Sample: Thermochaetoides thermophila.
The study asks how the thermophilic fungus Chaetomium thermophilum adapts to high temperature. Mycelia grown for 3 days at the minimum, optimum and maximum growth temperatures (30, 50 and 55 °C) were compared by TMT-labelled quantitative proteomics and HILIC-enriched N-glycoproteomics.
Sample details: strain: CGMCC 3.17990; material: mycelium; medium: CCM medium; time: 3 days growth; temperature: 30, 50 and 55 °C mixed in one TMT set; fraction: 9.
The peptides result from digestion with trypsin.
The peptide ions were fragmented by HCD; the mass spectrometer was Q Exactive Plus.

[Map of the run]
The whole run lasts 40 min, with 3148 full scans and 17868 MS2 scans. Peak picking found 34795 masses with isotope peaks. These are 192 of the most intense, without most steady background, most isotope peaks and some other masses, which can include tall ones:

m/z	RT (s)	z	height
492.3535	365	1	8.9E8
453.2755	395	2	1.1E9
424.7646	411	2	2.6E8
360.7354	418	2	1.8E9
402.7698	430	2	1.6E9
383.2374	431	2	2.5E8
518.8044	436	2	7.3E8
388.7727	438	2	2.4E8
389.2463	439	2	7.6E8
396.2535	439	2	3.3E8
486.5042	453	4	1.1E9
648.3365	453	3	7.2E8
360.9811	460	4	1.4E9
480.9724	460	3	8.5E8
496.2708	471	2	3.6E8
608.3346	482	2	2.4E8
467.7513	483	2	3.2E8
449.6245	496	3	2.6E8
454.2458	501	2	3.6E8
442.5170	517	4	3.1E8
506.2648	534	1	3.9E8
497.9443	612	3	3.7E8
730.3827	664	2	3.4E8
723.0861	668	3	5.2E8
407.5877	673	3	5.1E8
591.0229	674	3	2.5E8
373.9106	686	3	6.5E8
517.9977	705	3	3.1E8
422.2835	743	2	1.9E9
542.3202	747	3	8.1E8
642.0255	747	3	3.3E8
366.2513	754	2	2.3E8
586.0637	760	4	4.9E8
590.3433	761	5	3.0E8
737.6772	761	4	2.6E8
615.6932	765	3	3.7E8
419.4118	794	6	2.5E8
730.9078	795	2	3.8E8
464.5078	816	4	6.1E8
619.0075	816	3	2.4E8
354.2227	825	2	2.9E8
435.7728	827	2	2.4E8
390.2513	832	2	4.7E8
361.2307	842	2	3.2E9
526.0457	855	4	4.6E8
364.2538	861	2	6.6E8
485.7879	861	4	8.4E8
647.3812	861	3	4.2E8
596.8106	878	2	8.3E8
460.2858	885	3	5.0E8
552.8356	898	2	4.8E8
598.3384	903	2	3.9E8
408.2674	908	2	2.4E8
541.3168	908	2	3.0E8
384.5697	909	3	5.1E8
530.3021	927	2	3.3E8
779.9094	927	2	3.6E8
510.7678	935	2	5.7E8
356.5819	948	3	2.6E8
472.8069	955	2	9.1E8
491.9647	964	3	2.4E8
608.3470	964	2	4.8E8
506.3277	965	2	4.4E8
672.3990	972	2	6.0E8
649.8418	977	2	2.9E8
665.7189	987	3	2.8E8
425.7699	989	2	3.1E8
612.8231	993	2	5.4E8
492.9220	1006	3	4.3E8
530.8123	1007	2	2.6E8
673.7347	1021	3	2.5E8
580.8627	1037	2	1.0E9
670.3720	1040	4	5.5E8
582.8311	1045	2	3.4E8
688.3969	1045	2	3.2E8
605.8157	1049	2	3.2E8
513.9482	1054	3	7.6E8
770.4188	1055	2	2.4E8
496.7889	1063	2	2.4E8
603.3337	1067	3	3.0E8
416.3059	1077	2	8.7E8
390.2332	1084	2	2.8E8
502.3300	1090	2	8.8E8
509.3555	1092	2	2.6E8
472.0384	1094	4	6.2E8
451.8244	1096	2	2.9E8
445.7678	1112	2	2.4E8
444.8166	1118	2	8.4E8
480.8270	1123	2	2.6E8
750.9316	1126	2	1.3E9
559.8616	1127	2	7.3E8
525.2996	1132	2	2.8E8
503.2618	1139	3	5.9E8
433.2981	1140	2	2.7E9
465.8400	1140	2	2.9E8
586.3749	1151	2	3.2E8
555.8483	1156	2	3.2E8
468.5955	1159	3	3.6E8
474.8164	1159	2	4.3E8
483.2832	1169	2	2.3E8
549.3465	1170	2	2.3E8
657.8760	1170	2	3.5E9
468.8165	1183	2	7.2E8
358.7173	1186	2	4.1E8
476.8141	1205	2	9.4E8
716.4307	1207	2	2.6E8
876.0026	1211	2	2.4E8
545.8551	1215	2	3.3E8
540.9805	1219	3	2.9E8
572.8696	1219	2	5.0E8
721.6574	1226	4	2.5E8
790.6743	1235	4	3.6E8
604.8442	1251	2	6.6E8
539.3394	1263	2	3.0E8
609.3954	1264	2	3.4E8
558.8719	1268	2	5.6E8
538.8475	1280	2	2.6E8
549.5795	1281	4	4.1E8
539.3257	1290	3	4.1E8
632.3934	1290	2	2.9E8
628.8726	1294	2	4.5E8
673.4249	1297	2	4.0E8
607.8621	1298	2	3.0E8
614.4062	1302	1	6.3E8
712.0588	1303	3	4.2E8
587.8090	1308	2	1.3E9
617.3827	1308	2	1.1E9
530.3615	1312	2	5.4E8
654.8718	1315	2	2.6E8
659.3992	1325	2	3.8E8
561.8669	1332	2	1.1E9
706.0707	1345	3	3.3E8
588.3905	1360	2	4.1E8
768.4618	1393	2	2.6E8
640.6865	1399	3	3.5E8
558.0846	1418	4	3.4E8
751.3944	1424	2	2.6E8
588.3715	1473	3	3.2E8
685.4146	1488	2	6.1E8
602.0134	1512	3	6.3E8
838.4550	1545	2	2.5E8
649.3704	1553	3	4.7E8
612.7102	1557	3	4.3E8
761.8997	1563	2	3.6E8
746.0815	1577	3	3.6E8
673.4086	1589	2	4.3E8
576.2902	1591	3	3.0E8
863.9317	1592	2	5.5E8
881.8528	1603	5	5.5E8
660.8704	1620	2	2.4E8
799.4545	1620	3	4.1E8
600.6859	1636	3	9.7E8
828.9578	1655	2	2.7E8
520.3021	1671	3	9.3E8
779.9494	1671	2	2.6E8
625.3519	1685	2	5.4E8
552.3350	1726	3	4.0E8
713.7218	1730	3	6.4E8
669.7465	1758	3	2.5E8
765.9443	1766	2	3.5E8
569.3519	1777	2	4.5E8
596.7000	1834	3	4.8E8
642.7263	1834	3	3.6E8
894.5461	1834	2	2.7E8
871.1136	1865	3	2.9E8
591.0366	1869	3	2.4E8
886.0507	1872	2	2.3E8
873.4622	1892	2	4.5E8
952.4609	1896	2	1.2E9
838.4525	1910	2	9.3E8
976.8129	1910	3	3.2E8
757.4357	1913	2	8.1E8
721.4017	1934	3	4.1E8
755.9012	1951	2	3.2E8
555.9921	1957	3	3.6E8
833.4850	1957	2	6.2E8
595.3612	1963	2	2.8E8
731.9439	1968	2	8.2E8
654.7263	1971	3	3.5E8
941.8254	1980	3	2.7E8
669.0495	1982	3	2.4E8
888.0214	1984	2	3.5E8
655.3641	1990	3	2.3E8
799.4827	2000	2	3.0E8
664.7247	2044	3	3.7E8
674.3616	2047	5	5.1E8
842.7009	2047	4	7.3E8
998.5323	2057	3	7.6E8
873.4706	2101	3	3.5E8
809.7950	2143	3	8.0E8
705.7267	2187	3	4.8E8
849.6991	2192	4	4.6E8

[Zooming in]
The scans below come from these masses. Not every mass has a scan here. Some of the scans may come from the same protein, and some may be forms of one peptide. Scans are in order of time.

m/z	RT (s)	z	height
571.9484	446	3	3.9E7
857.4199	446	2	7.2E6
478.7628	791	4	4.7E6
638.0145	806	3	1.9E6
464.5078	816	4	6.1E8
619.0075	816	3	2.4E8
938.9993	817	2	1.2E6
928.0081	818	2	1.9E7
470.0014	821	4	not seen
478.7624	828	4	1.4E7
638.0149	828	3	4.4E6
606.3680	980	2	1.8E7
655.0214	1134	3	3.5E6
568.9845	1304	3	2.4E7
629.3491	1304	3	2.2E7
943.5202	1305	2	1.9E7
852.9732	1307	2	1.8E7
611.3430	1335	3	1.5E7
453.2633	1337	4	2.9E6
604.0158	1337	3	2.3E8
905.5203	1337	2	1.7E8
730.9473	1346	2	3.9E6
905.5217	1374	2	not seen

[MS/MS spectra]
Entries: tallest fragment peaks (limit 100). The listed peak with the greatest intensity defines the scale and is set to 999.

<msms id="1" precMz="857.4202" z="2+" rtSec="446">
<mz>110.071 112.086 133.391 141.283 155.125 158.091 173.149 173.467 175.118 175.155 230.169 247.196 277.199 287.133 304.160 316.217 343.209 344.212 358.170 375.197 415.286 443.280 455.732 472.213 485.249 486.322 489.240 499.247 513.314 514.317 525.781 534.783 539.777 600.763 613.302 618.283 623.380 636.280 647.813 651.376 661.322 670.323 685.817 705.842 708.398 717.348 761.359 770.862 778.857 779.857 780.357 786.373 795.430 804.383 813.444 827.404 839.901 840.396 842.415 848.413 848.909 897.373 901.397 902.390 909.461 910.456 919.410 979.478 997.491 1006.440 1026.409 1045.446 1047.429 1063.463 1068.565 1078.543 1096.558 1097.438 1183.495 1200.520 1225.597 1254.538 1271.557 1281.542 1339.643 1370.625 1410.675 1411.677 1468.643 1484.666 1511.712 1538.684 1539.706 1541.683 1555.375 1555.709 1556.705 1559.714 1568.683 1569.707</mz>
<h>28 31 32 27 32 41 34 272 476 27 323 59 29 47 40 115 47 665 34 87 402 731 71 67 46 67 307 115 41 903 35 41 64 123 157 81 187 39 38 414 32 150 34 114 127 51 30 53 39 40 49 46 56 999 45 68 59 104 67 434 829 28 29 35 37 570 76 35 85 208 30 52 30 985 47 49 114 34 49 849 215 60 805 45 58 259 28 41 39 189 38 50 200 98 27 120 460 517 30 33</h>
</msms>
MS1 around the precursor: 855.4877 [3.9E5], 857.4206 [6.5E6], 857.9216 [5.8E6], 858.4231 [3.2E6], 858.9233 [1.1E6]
Suggested sequence: [TMT6plex]-NVAHGSDSVENAER
Estimated probability: 99%
Protein: Nucleoside diphosphate kinase (CTHT_0064950, G0SG41, Chaetomium thermophilum)
Annotation:
y1: 175.12
y2: 304.16
y3: 375.20
y4: 489.24
y5: 618.28
y6: 717.35
y7: 804.38
y8: 919.41
y9: 1006.44
y10: 1063.46
y11: 1200.52
y11++: 600.76
y12: 1271.56
y12++: 636.28
y13: 1370.63
y13++: 685.82
b1: 344.21
b2: 443.28
b3: 514.32
b4: 651.38
b5: 708.40
b6: 795.43
b7: 910.46
b7++: 455.73
b8: 997.49
b8++: 499.25
b9: 1096.56
b10: 1225.60
b10++: 613.30
b11: 1339.64
b11++: 670.32
b12: 1410.68
b12++: 705.84
b13: 1539.71
y1-NH3: 158.09
y2-NH3: 287.13
y3-NH3: 358.17
y4-NH3: 472.21
y7-H2O: 786.37
y8-H2O: 901.40
y8-NH3: 902.39
y10-H2O: 1045.45
y11-NH3: 1183.50
y12-NH3: 1254.54
b8-H2O: 979.48
b9-H2O: 1078.54
b9-H2O++: 539.78
b11-H2O++: 661.32
b13-H2O++: 761.36
a1: 316.22
a2: 415.29
a3: 486.32
a4: 623.38
a9: 1068.57
prec-H2O++: 848.41
prec-NH3++: 848.91
imm H: 110.07
imm R-NH3: 112.09
tag ion: 230.17
b12 isotope: 1411.68

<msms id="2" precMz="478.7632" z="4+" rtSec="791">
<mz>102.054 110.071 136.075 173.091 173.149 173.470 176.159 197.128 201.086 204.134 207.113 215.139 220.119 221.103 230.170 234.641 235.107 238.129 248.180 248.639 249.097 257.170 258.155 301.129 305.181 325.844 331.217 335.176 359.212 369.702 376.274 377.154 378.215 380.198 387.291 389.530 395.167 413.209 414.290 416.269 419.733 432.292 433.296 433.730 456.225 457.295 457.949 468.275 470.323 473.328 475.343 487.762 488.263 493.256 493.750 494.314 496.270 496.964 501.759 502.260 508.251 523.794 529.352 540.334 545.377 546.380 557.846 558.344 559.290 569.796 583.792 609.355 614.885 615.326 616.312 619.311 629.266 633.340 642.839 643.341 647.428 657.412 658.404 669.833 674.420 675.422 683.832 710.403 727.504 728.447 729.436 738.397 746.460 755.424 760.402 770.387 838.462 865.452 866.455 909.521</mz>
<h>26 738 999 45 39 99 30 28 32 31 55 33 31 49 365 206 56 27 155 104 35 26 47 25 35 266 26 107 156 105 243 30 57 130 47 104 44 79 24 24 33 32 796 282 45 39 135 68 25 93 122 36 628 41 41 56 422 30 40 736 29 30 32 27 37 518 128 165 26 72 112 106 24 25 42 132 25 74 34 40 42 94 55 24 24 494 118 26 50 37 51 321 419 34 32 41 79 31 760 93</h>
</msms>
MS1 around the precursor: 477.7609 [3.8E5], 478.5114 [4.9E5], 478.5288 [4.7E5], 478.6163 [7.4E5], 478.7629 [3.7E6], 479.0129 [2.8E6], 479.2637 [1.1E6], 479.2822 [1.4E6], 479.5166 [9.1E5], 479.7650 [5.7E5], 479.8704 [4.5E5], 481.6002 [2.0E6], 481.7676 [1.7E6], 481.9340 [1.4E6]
Suggested sequence: no peptide assigned

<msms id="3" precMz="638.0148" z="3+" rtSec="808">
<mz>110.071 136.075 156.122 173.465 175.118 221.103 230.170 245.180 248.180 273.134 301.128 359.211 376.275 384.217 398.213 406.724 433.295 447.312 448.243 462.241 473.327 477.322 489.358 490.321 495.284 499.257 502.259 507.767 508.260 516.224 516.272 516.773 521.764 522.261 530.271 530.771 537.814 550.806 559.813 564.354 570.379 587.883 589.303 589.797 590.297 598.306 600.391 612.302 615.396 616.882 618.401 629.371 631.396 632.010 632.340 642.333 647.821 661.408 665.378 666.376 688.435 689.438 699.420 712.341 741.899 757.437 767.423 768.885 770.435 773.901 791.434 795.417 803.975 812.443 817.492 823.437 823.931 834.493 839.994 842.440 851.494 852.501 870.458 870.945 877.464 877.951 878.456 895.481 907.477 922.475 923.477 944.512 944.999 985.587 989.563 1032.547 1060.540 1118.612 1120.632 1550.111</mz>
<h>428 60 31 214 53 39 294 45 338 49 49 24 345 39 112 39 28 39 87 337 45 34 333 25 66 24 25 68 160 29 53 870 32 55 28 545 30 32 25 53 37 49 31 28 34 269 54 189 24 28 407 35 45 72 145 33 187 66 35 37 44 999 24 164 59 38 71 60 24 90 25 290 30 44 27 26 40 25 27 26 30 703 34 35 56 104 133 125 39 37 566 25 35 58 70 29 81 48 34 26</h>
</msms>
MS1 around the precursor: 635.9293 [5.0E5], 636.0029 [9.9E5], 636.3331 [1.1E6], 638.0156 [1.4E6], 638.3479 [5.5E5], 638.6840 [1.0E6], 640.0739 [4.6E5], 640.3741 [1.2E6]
Suggested sequence: [TMT6plex]-EH[Carbamidomethyl]LEQHYAELK[TMT6plex]
Estimated probability: 70%
Protein: Nucleoside diphosphate kinase (CTHT_0064950, G0SG41, Chaetomium thermophilum), if the peptide is right
Annotation:
y1: 376.28
y2: 489.36
y2++: 245.18
y3: 618.40
y4: 689.44
y5: 852.50
y6: 989.56
y6++: 495.28
b1: 359.21
b3: 666.38
b4: 795.42
b4++: 398.21
b5: 923.48
b5++: 462.24
b6: 1060.54
b6++: 530.77
b7++: 612.30
b8++: 647.82
b9++: 712.34
b10++: 768.89
y3-H2O: 600.39
y5-H2O: 834.49
b6-H2O++: 521.76
b6-NH3++: 522.26
a4: 767.42
a5: 895.48
prec-H2O+++: 632.01
prec-NH3+++: 632.34
internal-HY-CO: 273.13
internal-HY: 301.13
imm H: 110.07
imm Y: 136.08
tag ion: 230.17

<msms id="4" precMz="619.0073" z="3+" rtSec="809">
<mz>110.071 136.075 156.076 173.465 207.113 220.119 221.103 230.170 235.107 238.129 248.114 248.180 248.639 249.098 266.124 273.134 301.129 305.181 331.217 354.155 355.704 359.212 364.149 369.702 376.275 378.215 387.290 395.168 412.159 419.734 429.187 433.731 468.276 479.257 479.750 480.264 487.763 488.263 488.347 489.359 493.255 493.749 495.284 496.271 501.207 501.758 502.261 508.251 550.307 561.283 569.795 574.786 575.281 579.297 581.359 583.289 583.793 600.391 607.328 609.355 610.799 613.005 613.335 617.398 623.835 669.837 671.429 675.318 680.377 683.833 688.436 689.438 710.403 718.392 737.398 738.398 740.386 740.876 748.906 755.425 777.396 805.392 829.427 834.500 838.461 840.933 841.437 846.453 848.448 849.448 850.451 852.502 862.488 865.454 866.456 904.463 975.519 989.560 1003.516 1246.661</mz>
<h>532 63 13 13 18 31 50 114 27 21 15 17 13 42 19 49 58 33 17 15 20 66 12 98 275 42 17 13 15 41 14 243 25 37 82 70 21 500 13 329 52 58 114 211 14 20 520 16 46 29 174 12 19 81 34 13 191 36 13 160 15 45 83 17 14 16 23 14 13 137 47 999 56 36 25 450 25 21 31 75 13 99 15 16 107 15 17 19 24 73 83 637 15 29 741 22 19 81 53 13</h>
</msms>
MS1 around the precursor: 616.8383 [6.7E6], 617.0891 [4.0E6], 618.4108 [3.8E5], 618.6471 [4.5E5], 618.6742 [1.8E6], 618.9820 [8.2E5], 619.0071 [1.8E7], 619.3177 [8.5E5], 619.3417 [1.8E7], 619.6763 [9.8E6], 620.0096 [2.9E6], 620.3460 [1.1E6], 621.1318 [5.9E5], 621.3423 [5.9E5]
Suggested sequence: [TMT6plex]-EHLEQHYAELK[TMT6plex]
Estimated probability: 99%
Protein: Nucleoside diphosphate kinase (CTHT_0064950, G0SG41, Chaetomium thermophilum)
Annotation:
y1: 376.28
y2: 489.36
y4: 689.44
y5: 852.50
y6: 989.56
y6++: 495.28
y8: 1246.66
y8++: 623.84
y9++: 680.38
y10++: 748.91
b1: 359.21
b2: 496.27
b2++: 248.64
b3: 609.36
b3++: 305.18
b4: 738.40
b4++: 369.70
b5: 866.46
b5++: 433.73
b6: 1003.52
b6++: 502.26
b7++: 583.79
b9++: 683.83
y3-H2O: 600.39
y4-H2O: 671.43
y7-H2O++: 550.31
b5-H2O: 848.45
b6-H2O++: 493.26
b6-NH3++: 493.75
b7-H2O++: 574.79
b7-NH3++: 575.28
b8-NH3++: 610.80
b9-NH3++: 675.32
a1: 331.22
a2: 468.28
a3: 581.36
a4: 710.40
a5: 838.46
a6: 975.52
prec-H2O+++: 613.01
prec-NH3+++: 613.34
internal-YA-CO: 207.11
internal-YA: 235.11
internal-QH-CO: 238.13
internal-QH: 266.12
internal-HY-CO: 273.13
internal-HY: 301.13
internal-YAE: 364.15
internal-EQH: 395.17
internal-QHY: 429.19
internal-HYAE: 501.21
internal-HLEQ: 508.25
imm H: 110.07
imm Y: 136.08
tag ion: 230.17

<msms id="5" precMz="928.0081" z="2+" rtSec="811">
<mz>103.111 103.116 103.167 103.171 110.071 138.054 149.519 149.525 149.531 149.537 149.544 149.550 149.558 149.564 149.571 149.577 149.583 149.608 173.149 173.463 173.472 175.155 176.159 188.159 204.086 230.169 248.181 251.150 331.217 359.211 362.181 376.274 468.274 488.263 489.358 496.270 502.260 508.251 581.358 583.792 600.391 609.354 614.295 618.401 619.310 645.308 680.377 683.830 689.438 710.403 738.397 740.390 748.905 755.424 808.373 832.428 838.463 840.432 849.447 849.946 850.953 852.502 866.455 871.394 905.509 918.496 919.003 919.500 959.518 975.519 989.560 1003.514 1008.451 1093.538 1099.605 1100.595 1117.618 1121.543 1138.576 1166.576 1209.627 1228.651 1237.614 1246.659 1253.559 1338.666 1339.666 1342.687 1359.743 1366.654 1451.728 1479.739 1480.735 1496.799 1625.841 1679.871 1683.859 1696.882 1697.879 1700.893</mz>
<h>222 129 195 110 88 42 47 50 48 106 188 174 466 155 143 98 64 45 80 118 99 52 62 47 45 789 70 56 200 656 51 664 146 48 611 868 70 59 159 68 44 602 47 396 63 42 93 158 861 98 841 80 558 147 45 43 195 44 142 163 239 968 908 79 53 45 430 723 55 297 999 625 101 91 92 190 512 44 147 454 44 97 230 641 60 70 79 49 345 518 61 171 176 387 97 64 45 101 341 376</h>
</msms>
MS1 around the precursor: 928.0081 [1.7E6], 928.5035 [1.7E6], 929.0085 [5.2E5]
The same neutral mass as scan 4, at another charge and at about the same time. Shared peaks include that scan's y1, y2, y4, y5, y6, y8, y9++ and y10++.
Suggested sequence: [TMT6plex]-EHLEQHYAELK[TMT6plex]
Estimated probability: 99%
Protein: Nucleoside diphosphate kinase (CTHT_0064950, G0SG41, Chaetomium thermophilum)
Annotation:
y1: 376.27
y2: 489.36
y3: 618.40
y4: 689.44
y5: 852.50
y6: 989.56
y7: 1117.62
y8: 1246.66
y9: 1359.74
y9++: 680.38
y10: 1496.80
y10++: 748.91
b1: 359.21
b2: 496.27
b3: 609.35
b4: 738.40
b5: 866.46
b6: 1003.51
b6++: 502.26
b7: 1166.58
b7++: 583.79
b8: 1237.61
b8++: 619.31
b9: 1366.65
b9++: 683.83
b10: 1479.74
y3-H2O: 600.39
y7-H2O: 1099.61
y7-NH3: 1100.60
y8-H2O: 1228.65
y10-NH3++: 740.39
a1: 331.22
a2: 468.27
a3: 581.36
a4: 710.40
a5: 838.46
a6: 975.52
a7: 1138.58
a9: 1338.67
prec-H2O++: 919.00
prec-NH3++: 919.50
internal-HL: 251.15
internal-HLEQ: 508.25
imm H: 110.07
tag ion: 230.17
a9 isotope: 1339.67
b10 isotope: 1480.74

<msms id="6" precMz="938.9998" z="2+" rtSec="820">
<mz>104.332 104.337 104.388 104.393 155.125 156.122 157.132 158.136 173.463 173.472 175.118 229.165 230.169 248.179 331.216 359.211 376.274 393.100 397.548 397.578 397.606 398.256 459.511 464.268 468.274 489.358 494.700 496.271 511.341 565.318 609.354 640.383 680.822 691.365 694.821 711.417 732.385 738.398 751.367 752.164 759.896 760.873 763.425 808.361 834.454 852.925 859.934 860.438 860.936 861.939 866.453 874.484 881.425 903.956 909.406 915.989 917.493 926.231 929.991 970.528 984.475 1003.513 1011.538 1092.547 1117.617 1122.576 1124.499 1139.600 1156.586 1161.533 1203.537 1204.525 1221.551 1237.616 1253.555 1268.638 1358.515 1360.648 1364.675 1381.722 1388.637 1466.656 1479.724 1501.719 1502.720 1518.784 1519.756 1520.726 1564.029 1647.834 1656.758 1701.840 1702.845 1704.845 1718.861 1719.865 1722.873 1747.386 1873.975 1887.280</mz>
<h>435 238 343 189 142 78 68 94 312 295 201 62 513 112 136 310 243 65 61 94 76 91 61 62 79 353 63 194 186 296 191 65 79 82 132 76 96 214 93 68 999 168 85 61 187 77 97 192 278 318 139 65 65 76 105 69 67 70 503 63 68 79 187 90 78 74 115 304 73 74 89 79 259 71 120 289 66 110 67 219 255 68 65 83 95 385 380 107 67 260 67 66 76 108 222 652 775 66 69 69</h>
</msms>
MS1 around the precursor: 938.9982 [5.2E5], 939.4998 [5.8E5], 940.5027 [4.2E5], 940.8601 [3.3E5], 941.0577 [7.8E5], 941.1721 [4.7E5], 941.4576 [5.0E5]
Against scan 5, this peptide measures about 21.98 Da heavier. The peaks in common include that scan's b2, b3, b4, b5, b6, b8, y1 and y2. Moved by the same mass, divided by the ion's charge: scan 5's b9 to 1388.64, b9++ to 694.82, b10 to 1501.72, y3 to 640.38, y4 to 711.42.
Suggested sequence: [TMT6plex]-EHLEQHYAELK[TMT6plex] and a sodium ion in place of a proton (+21.982 Da), position not fixed by the fragments
Estimated probability: 90%
Protein: Nucleoside diphosphate kinase (CTHT_0064950, G0SG41, Chaetomium thermophilum)
Annotation:
y1: 376.27
y2: 489.36
y3: 640.38
y4: 711.42
y5: 874.48
y6: 1011.54
y7: 1139.60
y8: 1268.64
y9: 1381.72
y9++: 691.37
y10: 1518.78
y10++: 759.90
b1: 359.21
b2: 496.27
b3: 609.35
b4: 738.40
b5: 866.45
b6: 1003.51
b8: 1237.62
b9: 1388.64
b9++: 694.82
b10: 1501.72
b10++: 751.37
y7-NH3: 1122.58
a1: 331.22
a2: 468.27
a9: 1360.65
prec-H2O++: 929.99
tag ion: 230.17
b10 isotope: 1502.72

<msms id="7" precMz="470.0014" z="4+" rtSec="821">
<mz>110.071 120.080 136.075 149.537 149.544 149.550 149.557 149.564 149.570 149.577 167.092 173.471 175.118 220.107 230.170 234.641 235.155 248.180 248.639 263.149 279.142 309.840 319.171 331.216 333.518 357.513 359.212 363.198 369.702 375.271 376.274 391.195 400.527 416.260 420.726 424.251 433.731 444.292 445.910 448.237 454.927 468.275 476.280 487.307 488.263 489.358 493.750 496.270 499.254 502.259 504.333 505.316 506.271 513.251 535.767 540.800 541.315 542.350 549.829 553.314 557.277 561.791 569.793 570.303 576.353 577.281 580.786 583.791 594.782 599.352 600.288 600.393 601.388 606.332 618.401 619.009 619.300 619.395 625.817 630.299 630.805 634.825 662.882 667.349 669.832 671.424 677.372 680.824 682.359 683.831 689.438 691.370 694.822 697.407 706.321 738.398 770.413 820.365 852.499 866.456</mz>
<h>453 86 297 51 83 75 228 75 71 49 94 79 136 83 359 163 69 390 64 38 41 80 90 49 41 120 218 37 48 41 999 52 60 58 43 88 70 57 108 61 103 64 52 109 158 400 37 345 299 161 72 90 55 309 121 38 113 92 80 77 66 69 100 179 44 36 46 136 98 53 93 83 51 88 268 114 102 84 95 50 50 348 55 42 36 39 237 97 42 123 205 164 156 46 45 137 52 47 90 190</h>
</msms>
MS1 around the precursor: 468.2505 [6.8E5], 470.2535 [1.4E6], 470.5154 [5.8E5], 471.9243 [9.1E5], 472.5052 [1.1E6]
Same neutral mass and time as scan 6, whose b2, b4, b5, b9++, y2 and y9++ are here too. So this is probably the same peptide, though this scan can't settle it alone.
Suggested sequence: none found

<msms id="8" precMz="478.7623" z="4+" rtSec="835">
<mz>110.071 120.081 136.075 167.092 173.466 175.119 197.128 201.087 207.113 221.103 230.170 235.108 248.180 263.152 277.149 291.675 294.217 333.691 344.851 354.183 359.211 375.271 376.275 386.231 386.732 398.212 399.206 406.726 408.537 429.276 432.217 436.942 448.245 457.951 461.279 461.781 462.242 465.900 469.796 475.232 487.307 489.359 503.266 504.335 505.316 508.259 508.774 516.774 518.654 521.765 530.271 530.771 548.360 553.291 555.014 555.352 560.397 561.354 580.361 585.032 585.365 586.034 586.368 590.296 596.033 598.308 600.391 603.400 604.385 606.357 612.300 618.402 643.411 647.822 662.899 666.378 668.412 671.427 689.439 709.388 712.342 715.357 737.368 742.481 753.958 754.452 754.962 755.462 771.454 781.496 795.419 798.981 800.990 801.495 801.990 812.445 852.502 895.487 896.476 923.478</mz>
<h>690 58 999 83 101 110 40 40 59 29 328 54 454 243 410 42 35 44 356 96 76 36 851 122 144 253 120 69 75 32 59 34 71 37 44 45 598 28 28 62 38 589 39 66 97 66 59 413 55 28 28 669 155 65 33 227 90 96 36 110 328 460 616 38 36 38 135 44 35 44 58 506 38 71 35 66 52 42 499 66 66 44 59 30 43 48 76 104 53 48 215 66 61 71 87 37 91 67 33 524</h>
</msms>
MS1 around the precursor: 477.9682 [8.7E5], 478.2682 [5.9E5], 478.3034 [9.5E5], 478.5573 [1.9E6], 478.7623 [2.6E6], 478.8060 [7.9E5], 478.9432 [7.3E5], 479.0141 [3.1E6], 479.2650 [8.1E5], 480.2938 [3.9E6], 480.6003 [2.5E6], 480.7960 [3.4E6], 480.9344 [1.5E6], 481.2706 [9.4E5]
Compared with scan 5, the neutral mass is about 57.02 Da heavier. The peaks in common include scan 5's b1, y1, y2, y3, y4 and y5. Shifted by that mass, divided by the ion's charge: that scan's b2 to 553.29, b3 to 666.38, b4 to 795.42, b5 to 923.48, b6++ to 530.77.
Suggested sequence: [TMT6plex]-EH[Carbamidomethyl]LEQHYAELK[TMT6plex]
Estimated probability: 90%
Protein: Nucleoside diphosphate kinase (CTHT_0064950, G0SG41, Chaetomium thermophilum)
Annotation:
y1: 376.28
y2: 489.36
y3: 618.40
y4: 689.44
y5: 852.50
b1: 359.21
b2: 553.29
b2++: 277.15
b3: 666.38
b3++: 333.69
b4: 795.42
b4++: 398.21
b5: 923.48
b5++: 462.24
b6++: 530.77
b6+++: 354.18
b7++: 612.30
b7+++: 408.54
b8++: 647.82
b8+++: 432.22
b9++: 712.34
b9+++: 475.23
y3-H2O: 600.39
y4-H2O: 671.43
b6-H2O++: 521.77
a5: 895.49
internal-AE: 201.09
internal-YA-CO: 207.11
internal-YA: 235.11
imm H: 110.07
imm Y: 136.08
tag ion: 230.17

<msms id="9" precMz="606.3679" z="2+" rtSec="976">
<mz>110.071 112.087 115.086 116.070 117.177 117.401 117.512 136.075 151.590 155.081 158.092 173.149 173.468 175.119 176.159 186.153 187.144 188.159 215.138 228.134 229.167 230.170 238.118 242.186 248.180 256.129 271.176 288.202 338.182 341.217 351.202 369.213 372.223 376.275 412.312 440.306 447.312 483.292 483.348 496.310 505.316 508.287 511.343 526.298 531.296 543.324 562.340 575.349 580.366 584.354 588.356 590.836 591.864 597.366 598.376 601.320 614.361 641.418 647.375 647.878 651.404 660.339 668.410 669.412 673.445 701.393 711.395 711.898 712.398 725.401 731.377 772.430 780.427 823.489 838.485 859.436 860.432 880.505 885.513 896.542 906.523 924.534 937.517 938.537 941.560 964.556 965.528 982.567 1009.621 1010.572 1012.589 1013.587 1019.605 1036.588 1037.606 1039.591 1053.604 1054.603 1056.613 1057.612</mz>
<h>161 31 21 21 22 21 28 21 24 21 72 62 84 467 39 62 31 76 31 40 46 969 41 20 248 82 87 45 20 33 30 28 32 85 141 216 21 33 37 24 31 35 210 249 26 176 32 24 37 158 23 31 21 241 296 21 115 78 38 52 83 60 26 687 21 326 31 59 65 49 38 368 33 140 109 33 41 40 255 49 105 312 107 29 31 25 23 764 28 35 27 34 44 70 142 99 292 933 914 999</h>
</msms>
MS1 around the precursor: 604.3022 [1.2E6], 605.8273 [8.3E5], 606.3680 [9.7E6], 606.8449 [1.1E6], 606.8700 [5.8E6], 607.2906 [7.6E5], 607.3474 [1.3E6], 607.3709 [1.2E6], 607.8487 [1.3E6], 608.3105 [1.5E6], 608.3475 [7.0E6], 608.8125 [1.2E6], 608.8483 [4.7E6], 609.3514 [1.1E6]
Suggested sequence: [TMT6plex]-PLASAPGTIR
Estimated probability: 99%
Protein: Nucleoside diphosphate kinase (CTHT_0064950, G0SG41, Chaetomium thermophilum)
Annotation:
y1: 175.12
y2: 288.20
y5: 543.32
y6: 614.36
y7: 701.39
y7++: 351.20
y8: 772.43
y9: 885.51
b2: 440.31
b3: 511.34
b4: 598.38
b5: 669.41
b7: 823.49
b8: 924.53
y1-NH3: 158.09
y2-NH3: 271.18
y3-NH3: 372.22
y5-NH3: 526.30
b4-H2O: 580.37
b5-H2O: 651.40
b8-H2O: 906.52
b9-H2O: 1019.61
a2: 412.31
a3: 483.35
a5: 641.42
a8: 896.54
prec-H2O++: 597.37
internal-SAP-H2O: 238.12
internal-SAP: 256.13
internal-PGTI: 369.21
imm R-NH3: 112.09
tag ion: 230.17

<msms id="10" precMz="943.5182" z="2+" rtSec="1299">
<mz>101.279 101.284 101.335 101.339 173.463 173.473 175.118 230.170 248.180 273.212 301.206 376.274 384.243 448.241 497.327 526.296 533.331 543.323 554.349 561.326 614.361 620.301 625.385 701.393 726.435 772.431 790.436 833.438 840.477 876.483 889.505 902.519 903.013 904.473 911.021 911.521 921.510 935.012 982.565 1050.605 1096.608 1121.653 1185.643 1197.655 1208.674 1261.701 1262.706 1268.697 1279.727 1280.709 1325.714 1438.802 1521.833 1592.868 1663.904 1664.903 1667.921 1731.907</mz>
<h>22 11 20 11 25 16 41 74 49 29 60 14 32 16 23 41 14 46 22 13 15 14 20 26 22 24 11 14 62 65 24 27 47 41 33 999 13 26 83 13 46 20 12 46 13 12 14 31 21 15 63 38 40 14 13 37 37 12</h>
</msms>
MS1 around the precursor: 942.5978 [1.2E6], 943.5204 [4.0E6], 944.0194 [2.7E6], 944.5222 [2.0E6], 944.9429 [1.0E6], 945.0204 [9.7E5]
Compared with scan 9, the neutral mass is about 674.30 Da heavier. Shared peaks include that scan's y1, y5, y6, y7 and y8. Moved by the same mass: that scan's b3 to 1185.64 (b10 here).
Suggested sequence: [TMT6plex]-AM[Oxidation]LGATNPLASAPGTIR
Estimated probability: 99%
Protein: Nucleoside diphosphate kinase (CTHT_0064950, G0SG41, Chaetomium thermophilum)
Annotation:
y1: 175.12
y5: 543.32
y6: 614.36
y7: 701.39
y8: 772.43
y10: 982.57
y11: 1096.61
y12: 1197.66
y13: 1268.70
y14: 1325.71
y15: 1438.80
b1: 301.21
b2: 448.24
b3: 561.33
b6: 790.44
b7: 904.47
b10: 1185.64
y5-NH3: 526.30
y16-CH4SO: 1521.83
b2-CH4SO: 384.24
b3-CH4SO: 497.33
b4-CH4SO: 554.35
b5-CH4SO: 625.39
b6-CH4SO: 726.44
b7-CH4SO: 840.48
b9-CH4SO: 1050.61
b10-CH4SO: 1121.65
b11-CH4SO: 1208.67
a1: 273.21
a3: 533.33
a7: 876.48
prec-CH4SO++: 911.52
prec-NH3++: 935.01
tag ion: 230.17

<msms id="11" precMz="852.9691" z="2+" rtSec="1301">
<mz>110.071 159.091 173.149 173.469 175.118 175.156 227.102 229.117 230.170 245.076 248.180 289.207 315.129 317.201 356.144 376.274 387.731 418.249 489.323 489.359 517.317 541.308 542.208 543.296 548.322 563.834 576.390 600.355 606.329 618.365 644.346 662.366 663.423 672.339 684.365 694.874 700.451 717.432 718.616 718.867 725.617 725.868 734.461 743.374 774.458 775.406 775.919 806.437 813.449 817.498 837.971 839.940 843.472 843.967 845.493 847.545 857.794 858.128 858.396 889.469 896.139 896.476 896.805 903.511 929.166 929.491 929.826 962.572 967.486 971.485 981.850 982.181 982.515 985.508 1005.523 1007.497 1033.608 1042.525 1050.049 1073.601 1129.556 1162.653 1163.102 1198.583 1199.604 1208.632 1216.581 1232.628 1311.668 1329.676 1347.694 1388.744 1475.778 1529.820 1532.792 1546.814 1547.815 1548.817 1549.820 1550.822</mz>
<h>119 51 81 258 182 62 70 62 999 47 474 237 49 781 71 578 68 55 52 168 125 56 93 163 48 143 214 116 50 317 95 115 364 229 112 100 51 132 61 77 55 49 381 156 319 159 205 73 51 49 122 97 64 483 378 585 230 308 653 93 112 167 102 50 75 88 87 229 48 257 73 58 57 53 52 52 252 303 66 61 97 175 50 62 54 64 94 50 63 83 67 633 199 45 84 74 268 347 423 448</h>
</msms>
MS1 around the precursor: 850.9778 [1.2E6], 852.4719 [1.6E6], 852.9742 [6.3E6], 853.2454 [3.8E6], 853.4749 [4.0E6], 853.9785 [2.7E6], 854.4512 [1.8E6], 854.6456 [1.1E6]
Suggested sequence: [TMT6plex]-SPEEADLASSLK[TMT6plex]
Estimated probability: 99%
Protein: Putative carbohydrate binding protein (CTHT_0054770, G0SBU0, Chaetomium thermophilum)
Annotation:
y1: 376.27
y2: 489.36
y3: 576.39
y4: 663.42
y5: 734.46
y6: 847.55
y7: 962.57
y8: 1033.61
y9: 1162.65
y11: 1388.74
y11++: 694.87
b1: 317.20
b3: 543.30
b4: 672.34
b5: 743.37
b6: 858.40
b7: 971.49
b8: 1042.53
b9: 1129.56
b10: 1216.58
b11: 1329.68
y5-NH3: 717.43
b10-H2O: 1198.58
b11-H2O: 1311.67
a1: 289.21
a4: 644.35
prec-H2O++: 843.97
internal-PE: 227.10
internal-DL: 229.12
internal-PEE: 356.14
internal-PEEAD: 542.21
tag ion: 230.17

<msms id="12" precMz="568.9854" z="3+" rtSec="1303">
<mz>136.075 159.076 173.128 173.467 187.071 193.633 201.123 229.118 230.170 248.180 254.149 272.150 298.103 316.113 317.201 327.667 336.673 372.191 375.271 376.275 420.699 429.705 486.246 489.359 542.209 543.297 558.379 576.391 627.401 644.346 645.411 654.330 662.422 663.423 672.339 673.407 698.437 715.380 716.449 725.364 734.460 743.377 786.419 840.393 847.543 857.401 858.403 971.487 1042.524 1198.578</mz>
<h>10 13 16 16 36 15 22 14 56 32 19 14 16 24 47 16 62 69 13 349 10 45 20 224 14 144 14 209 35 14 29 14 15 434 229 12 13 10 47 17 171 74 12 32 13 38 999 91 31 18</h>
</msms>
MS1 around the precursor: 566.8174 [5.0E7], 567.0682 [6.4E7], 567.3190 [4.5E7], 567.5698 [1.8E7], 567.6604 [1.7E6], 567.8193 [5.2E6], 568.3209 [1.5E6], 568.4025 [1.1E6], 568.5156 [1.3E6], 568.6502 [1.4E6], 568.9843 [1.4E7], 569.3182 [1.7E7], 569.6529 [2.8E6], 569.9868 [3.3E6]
The same neutral mass as scan 11, in a different charge state and at about the same time. Shared peaks include scan 11's b7, b8, y1, y2, y3, y4, y5 and y6.
Suggested sequence: [TMT6plex]-SPEEADLASSLK[TMT6plex]
Estimated probability: 99%
Protein: Putative carbohydrate binding protein (CTHT_0054770, G0SBU0, Chaetomium thermophilum)
Annotation:
y1: 376.28
y2: 489.36
y3: 576.39
y4: 663.42
y5: 734.46
y6: 847.54
b1: 317.20
b3: 543.30
b4: 672.34
b5: 743.38
b6: 858.40
b7: 971.49
b8: 1042.52
y3-H2O: 558.38
y4-H2O: 645.41
y5-H2O: 716.45
b4-H2O: 654.33
b5-H2O: 725.36
b6-H2O: 840.39
b10-H2O: 1198.58
a4: 644.35
a5: 715.38
internal-AS: 159.08
internal-SL-CO: 173.13
internal-AD: 187.07
internal-SL: 201.12
internal-DL: 229.12
internal-EAD-H2O: 298.10
internal-EAD: 316.11
internal-PEEAD: 542.21
tag ion: 230.17

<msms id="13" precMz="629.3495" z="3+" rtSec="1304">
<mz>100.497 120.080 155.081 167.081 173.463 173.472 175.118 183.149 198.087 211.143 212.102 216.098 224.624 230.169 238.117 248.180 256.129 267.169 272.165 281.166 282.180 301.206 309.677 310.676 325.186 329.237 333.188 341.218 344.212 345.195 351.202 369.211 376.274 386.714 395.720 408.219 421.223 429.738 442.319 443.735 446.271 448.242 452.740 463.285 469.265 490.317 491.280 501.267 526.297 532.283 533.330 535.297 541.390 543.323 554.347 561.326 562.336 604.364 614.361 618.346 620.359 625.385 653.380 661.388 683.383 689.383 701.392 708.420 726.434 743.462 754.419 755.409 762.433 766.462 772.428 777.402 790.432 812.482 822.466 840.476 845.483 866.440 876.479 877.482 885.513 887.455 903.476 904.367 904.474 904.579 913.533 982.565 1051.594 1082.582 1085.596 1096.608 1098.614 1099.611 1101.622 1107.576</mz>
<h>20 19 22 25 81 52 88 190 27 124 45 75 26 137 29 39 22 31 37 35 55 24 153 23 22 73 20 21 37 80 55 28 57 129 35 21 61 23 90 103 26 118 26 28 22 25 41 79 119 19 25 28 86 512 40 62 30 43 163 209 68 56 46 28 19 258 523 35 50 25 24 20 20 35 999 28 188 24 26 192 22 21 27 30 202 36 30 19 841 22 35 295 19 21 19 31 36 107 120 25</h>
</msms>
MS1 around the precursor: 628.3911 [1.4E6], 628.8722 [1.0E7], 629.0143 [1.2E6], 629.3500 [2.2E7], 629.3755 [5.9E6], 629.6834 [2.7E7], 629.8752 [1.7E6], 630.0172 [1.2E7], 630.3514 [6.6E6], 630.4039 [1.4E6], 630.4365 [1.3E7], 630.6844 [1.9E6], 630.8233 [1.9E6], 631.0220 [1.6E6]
Same neutral mass as scan 10, at another charge and at about the same time. The peaks in common include scan 10's b7, y1, y5, y6, y7, y8, y10 and y11.
Suggested sequence: [TMT6plex]-AM[Oxidation]LGATNPLASAPGTIR
Estimated probability: 99%
Protein: Nucleoside diphosphate kinase (CTHT_0064950, G0SG41, Chaetomium thermophilum)
Annotation:
y1: 175.12
y4: 446.27
y5: 543.32
y5++: 272.17
y6: 614.36
y7: 701.39
y7++: 351.20
y8: 772.43
y8++: 386.71
y9: 885.51
y10: 982.57
y11: 1096.61
b1: 301.21
b2: 448.24
b3: 561.33
b4: 618.35
b5: 689.38
b6: 790.43
b7: 904.47
y5-NH3: 526.30
y7-H2O: 683.38
y8-H2O: 754.42
y8-NH3: 755.41
b4-CH4SO: 554.35
b5-CH4SO: 625.39
b6-CH4SO: 726.43
b7-CH4SO: 840.48
b7-NH3: 887.46
a3: 533.33
a5: 661.39
a6: 762.43
a7: 876.48
internal-PG: 155.08
internal-PL-CO: 183.15
internal-TN-H2O: 198.09
internal-PL: 211.14
internal-NP: 212.10
internal-TN: 216.10
internal-SAP-H2O: 238.12
internal-SAP: 256.13
internal-PLA: 282.18
internal-NPL: 325.19
internal-PLAS: 369.21
tag ion: 230.17

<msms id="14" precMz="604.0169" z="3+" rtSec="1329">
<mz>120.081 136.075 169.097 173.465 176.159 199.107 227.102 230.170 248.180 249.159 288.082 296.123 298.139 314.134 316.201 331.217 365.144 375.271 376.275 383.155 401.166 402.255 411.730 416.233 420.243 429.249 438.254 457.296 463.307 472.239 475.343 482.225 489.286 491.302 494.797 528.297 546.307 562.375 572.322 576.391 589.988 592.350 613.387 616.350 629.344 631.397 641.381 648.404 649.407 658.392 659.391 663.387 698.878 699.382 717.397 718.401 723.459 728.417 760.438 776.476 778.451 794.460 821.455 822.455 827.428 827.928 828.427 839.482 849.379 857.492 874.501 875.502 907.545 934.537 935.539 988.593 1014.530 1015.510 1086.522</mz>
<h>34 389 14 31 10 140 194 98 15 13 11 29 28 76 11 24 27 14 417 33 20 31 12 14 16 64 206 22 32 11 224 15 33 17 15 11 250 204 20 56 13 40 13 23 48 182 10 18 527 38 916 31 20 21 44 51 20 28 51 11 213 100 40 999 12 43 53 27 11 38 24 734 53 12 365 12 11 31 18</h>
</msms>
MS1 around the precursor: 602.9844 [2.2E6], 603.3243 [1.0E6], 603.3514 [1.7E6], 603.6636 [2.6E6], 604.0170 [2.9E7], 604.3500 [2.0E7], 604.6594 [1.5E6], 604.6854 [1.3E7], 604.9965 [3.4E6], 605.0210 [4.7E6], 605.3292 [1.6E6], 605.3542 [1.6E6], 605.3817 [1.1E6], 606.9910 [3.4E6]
Suggested sequence: [TMT6plex]-TASGIYLPESSVK[TMT6plex]
Estimated probability: 99%
Protein: Putative mitochondrial 10 kDa heat shock protein (CTHT_0031390, G0S4L1, Chaetomium thermophilum)
Annotation:
y1: 376.28
y2: 475.34
y3: 562.38
y4: 649.41
y5: 778.45
y6: 875.50
y6++: 438.25
y7: 988.59
y7++: 494.80
b1: 331.22
b2: 402.26
b3: 489.29
b4: 546.31
b5: 659.39
b6: 822.46
b7: 935.54
y4-H2O: 631.40
y4-H2O++: 316.20
y5-H2O: 760.44
y6-H2O: 857.49
y6-H2O++: 429.25
b4-H2O: 528.30
b5-H2O: 641.38
a6: 794.46
a7: 907.55
internal-PE-CO: 199.11
internal-PE: 227.10
internal-PES-H2O: 296.12
internal-PES: 314.13
internal-PESS: 401.17
imm Y: 136.08
tag ion: 230.17

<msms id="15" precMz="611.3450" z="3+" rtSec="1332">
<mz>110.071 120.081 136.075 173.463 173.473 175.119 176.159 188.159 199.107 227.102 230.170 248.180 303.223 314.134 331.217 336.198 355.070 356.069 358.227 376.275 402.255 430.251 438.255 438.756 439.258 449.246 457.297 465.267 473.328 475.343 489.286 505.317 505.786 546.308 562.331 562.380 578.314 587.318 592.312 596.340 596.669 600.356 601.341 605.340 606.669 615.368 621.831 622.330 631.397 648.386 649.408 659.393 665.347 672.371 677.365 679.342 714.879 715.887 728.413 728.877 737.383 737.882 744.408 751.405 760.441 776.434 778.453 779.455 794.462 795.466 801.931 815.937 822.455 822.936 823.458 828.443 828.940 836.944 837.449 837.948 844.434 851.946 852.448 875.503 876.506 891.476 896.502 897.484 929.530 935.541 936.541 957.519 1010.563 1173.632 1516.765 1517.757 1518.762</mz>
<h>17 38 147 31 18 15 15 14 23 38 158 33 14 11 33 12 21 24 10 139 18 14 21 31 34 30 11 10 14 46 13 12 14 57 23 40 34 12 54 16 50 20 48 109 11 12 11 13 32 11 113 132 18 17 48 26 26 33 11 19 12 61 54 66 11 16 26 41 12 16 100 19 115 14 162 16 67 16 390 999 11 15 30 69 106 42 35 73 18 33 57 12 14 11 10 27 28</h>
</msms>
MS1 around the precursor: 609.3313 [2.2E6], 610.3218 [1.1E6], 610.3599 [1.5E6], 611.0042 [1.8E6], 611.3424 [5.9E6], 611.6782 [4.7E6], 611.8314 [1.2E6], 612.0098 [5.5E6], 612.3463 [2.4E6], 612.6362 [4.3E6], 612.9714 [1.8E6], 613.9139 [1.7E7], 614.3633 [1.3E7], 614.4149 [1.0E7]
Against scan 14, this peptide measures about 21.98 Da heavier. The peaks in common include scan 14's b4, b5, b6, b7, y1, y2, y3 and y4. Shifted by that mass, divided by the ion's charge: scan 14's y6 to 897.48, y6++ to 449.25, y7 to 1010.56, y7++ to 505.79.
Suggested sequence: [TMT6plex]-TASGIYLPESSVK[TMT6plex] plus a sodium ion in place of a proton (+21.982 Da), site not determined
Estimated probability: 90%
Protein: Putative mitochondrial 10 kDa heat shock protein (CTHT_0031390, G0S4L1, Chaetomium thermophilum)
Annotation:
y1: 376.28
y2: 475.34
y3: 562.38
y4: 649.41
y6: 897.48
y6++: 449.25
y7: 1010.56
y7++: 505.79
y8: 1173.63
y8++: 587.32
y10++: 672.37
y11++: 715.89
y12++: 751.41
b1: 331.22
b2: 402.26
b3: 489.29
b4: 546.31
b5: 659.39
b6: 822.46
b7: 935.54
y4-H2O: 631.40
y8-H2O++: 578.31
a1: 303.22
a6: 794.46
prec-H2O+++: 605.34
imm Y: 136.08
tag ion: 230.17

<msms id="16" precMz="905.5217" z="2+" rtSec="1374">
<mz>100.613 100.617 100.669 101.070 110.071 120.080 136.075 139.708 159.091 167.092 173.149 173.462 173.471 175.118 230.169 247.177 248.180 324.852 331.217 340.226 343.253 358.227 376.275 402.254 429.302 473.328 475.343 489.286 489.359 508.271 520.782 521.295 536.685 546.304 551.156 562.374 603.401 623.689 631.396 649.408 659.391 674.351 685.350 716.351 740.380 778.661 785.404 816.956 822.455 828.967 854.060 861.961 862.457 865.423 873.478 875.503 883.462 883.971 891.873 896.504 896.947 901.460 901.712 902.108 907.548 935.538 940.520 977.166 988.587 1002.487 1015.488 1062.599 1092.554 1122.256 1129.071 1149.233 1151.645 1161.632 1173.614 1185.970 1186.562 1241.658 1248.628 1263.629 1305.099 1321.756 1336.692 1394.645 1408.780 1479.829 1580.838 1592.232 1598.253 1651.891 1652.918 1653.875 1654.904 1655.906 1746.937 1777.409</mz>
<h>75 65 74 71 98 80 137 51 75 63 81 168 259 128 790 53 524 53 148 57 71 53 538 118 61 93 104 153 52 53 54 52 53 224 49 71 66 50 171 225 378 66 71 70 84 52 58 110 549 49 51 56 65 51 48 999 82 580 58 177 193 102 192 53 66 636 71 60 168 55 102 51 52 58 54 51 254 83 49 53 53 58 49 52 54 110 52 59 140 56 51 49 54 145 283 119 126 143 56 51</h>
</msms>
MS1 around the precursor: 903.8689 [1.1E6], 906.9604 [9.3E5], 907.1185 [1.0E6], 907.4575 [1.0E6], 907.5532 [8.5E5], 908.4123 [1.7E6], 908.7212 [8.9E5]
Same neutral mass as scan 14, in a different charge state. The peaks in common include that scan's b6, b7, y1, y2, y3, y4, y6 and y7.
Suggested sequence: [TMT6plex]-TASGIYLPESSVK[TMT6plex]
Estimated probability: 99%
Protein: Putative mitochondrial 10 kDa heat shock protein (CTHT_0031390, G0S4L1, Chaetomium thermophilum)
Annotation:
y1: 376.28
y2: 475.34
y3: 562.37
y4: 649.41
y6: 875.50
y7: 988.59
y8: 1151.65
y10: 1321.76
y11: 1408.78
y12: 1479.83
b1: 331.22
b2: 402.25
b3: 489.29
b4: 546.30
b5: 659.39
b6: 822.46
b7: 935.54
b9: 1161.63
y4-H2O: 631.40
a7: 907.55
imm Y: 136.08
tag ion: 230.17

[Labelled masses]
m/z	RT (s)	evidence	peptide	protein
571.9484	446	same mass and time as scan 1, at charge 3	[TMT6plex]-NVAHGSDSVENAER	Nucleoside diphosphate kinase (G0SG41)
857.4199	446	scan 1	[TMT6plex]-NVAHGSDSVENAER	Nucleoside diphosphate kinase (G0SG41)
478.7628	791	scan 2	not assigned	-
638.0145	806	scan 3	[TMT6plex]-EH[Carbamidomethyl]LEQHYAELK[TMT6plex] (uncertain)	Nucleoside diphosphate kinase (G0SG41), if the peptide is right
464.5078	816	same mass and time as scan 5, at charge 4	[TMT6plex]-EHLEQHYAELK[TMT6plex]	Nucleoside diphosphate kinase (G0SG41)
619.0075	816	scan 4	[TMT6plex]-EHLEQHYAELK[TMT6plex]	Nucleoside diphosphate kinase (G0SG41)
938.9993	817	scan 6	[TMT6plex]-EHLEQHYAELK[TMT6plex], carrying a sodium ion in place of a proton (+21.982 Da) at an undetermined site	Nucleoside diphosphate kinase (G0SG41)
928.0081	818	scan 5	[TMT6plex]-EHLEQHYAELK[TMT6plex]	Nucleoside diphosphate kinase (G0SG41)
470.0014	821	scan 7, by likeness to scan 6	[TMT6plex]-EHLEQHYAELK[TMT6plex], carrying a sodium ion in place of a proton (+21.982 Da) at an undetermined site	Nucleoside diphosphate kinase (G0SG41)
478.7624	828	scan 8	[TMT6plex]-EH[Carbamidomethyl]LEQHYAELK[TMT6plex]	Nucleoside diphosphate kinase (G0SG41)
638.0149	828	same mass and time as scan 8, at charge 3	[TMT6plex]-EH[Carbamidomethyl]LEQHYAELK[TMT6plex]	Nucleoside diphosphate kinase (G0SG41)
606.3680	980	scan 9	[TMT6plex]-PLASAPGTIR	Nucleoside diphosphate kinase (G0SG41)
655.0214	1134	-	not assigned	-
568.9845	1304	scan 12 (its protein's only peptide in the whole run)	[TMT6plex]-SPEEADLASSLK[TMT6plex]	Putative carbohydrate binding protein (G0SBU0) (rests on one peptide)
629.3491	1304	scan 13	[TMT6plex]-AM[Oxidation]LGATNPLASAPGTIR	Nucleoside diphosphate kinase (G0SG41)
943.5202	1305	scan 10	[TMT6plex]-AM[Oxidation]LGATNPLASAPGTIR	Nucleoside diphosphate kinase (G0SG41)
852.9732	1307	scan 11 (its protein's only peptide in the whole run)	[TMT6plex]-SPEEADLASSLK[TMT6plex]	Putative carbohydrate binding protein (G0SBU0) (rests on one peptide)
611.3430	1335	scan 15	[TMT6plex]-TASGIYLPESSVK[TMT6plex] plus a sodium ion in place of a proton (+21.982 Da), site not determined	Putative mitochondrial 10 kDa heat shock protein (G0S4L1)
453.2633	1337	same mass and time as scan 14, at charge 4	[TMT6plex]-TASGIYLPESSVK[TMT6plex]	Putative mitochondrial 10 kDa heat shock protein (G0S4L1)
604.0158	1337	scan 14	[TMT6plex]-TASGIYLPESSVK[TMT6plex]	Putative mitochondrial 10 kDa heat shock protein (G0S4L1)
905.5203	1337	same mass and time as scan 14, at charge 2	[TMT6plex]-TASGIYLPESSVK[TMT6plex]	Putative mitochondrial 10 kDa heat shock protein (G0S4L1)
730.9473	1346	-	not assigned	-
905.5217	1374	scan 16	[TMT6plex]-TASGIYLPESSVK[TMT6plex]	Putative mitochondrial 10 kDa heat shock protein (G0S4L1)

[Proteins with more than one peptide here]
- Scans 1, 4, 5, 6, 8, 9, 10 and 13: 4 peptides of Nucleoside diphosphate kinase (CTHT_0064950, G0SG41, Chaetomium thermophilum). These scans cover residues 46-56, 89-105 and 115-128 of its 152 residues. Scan 3 may belong here too.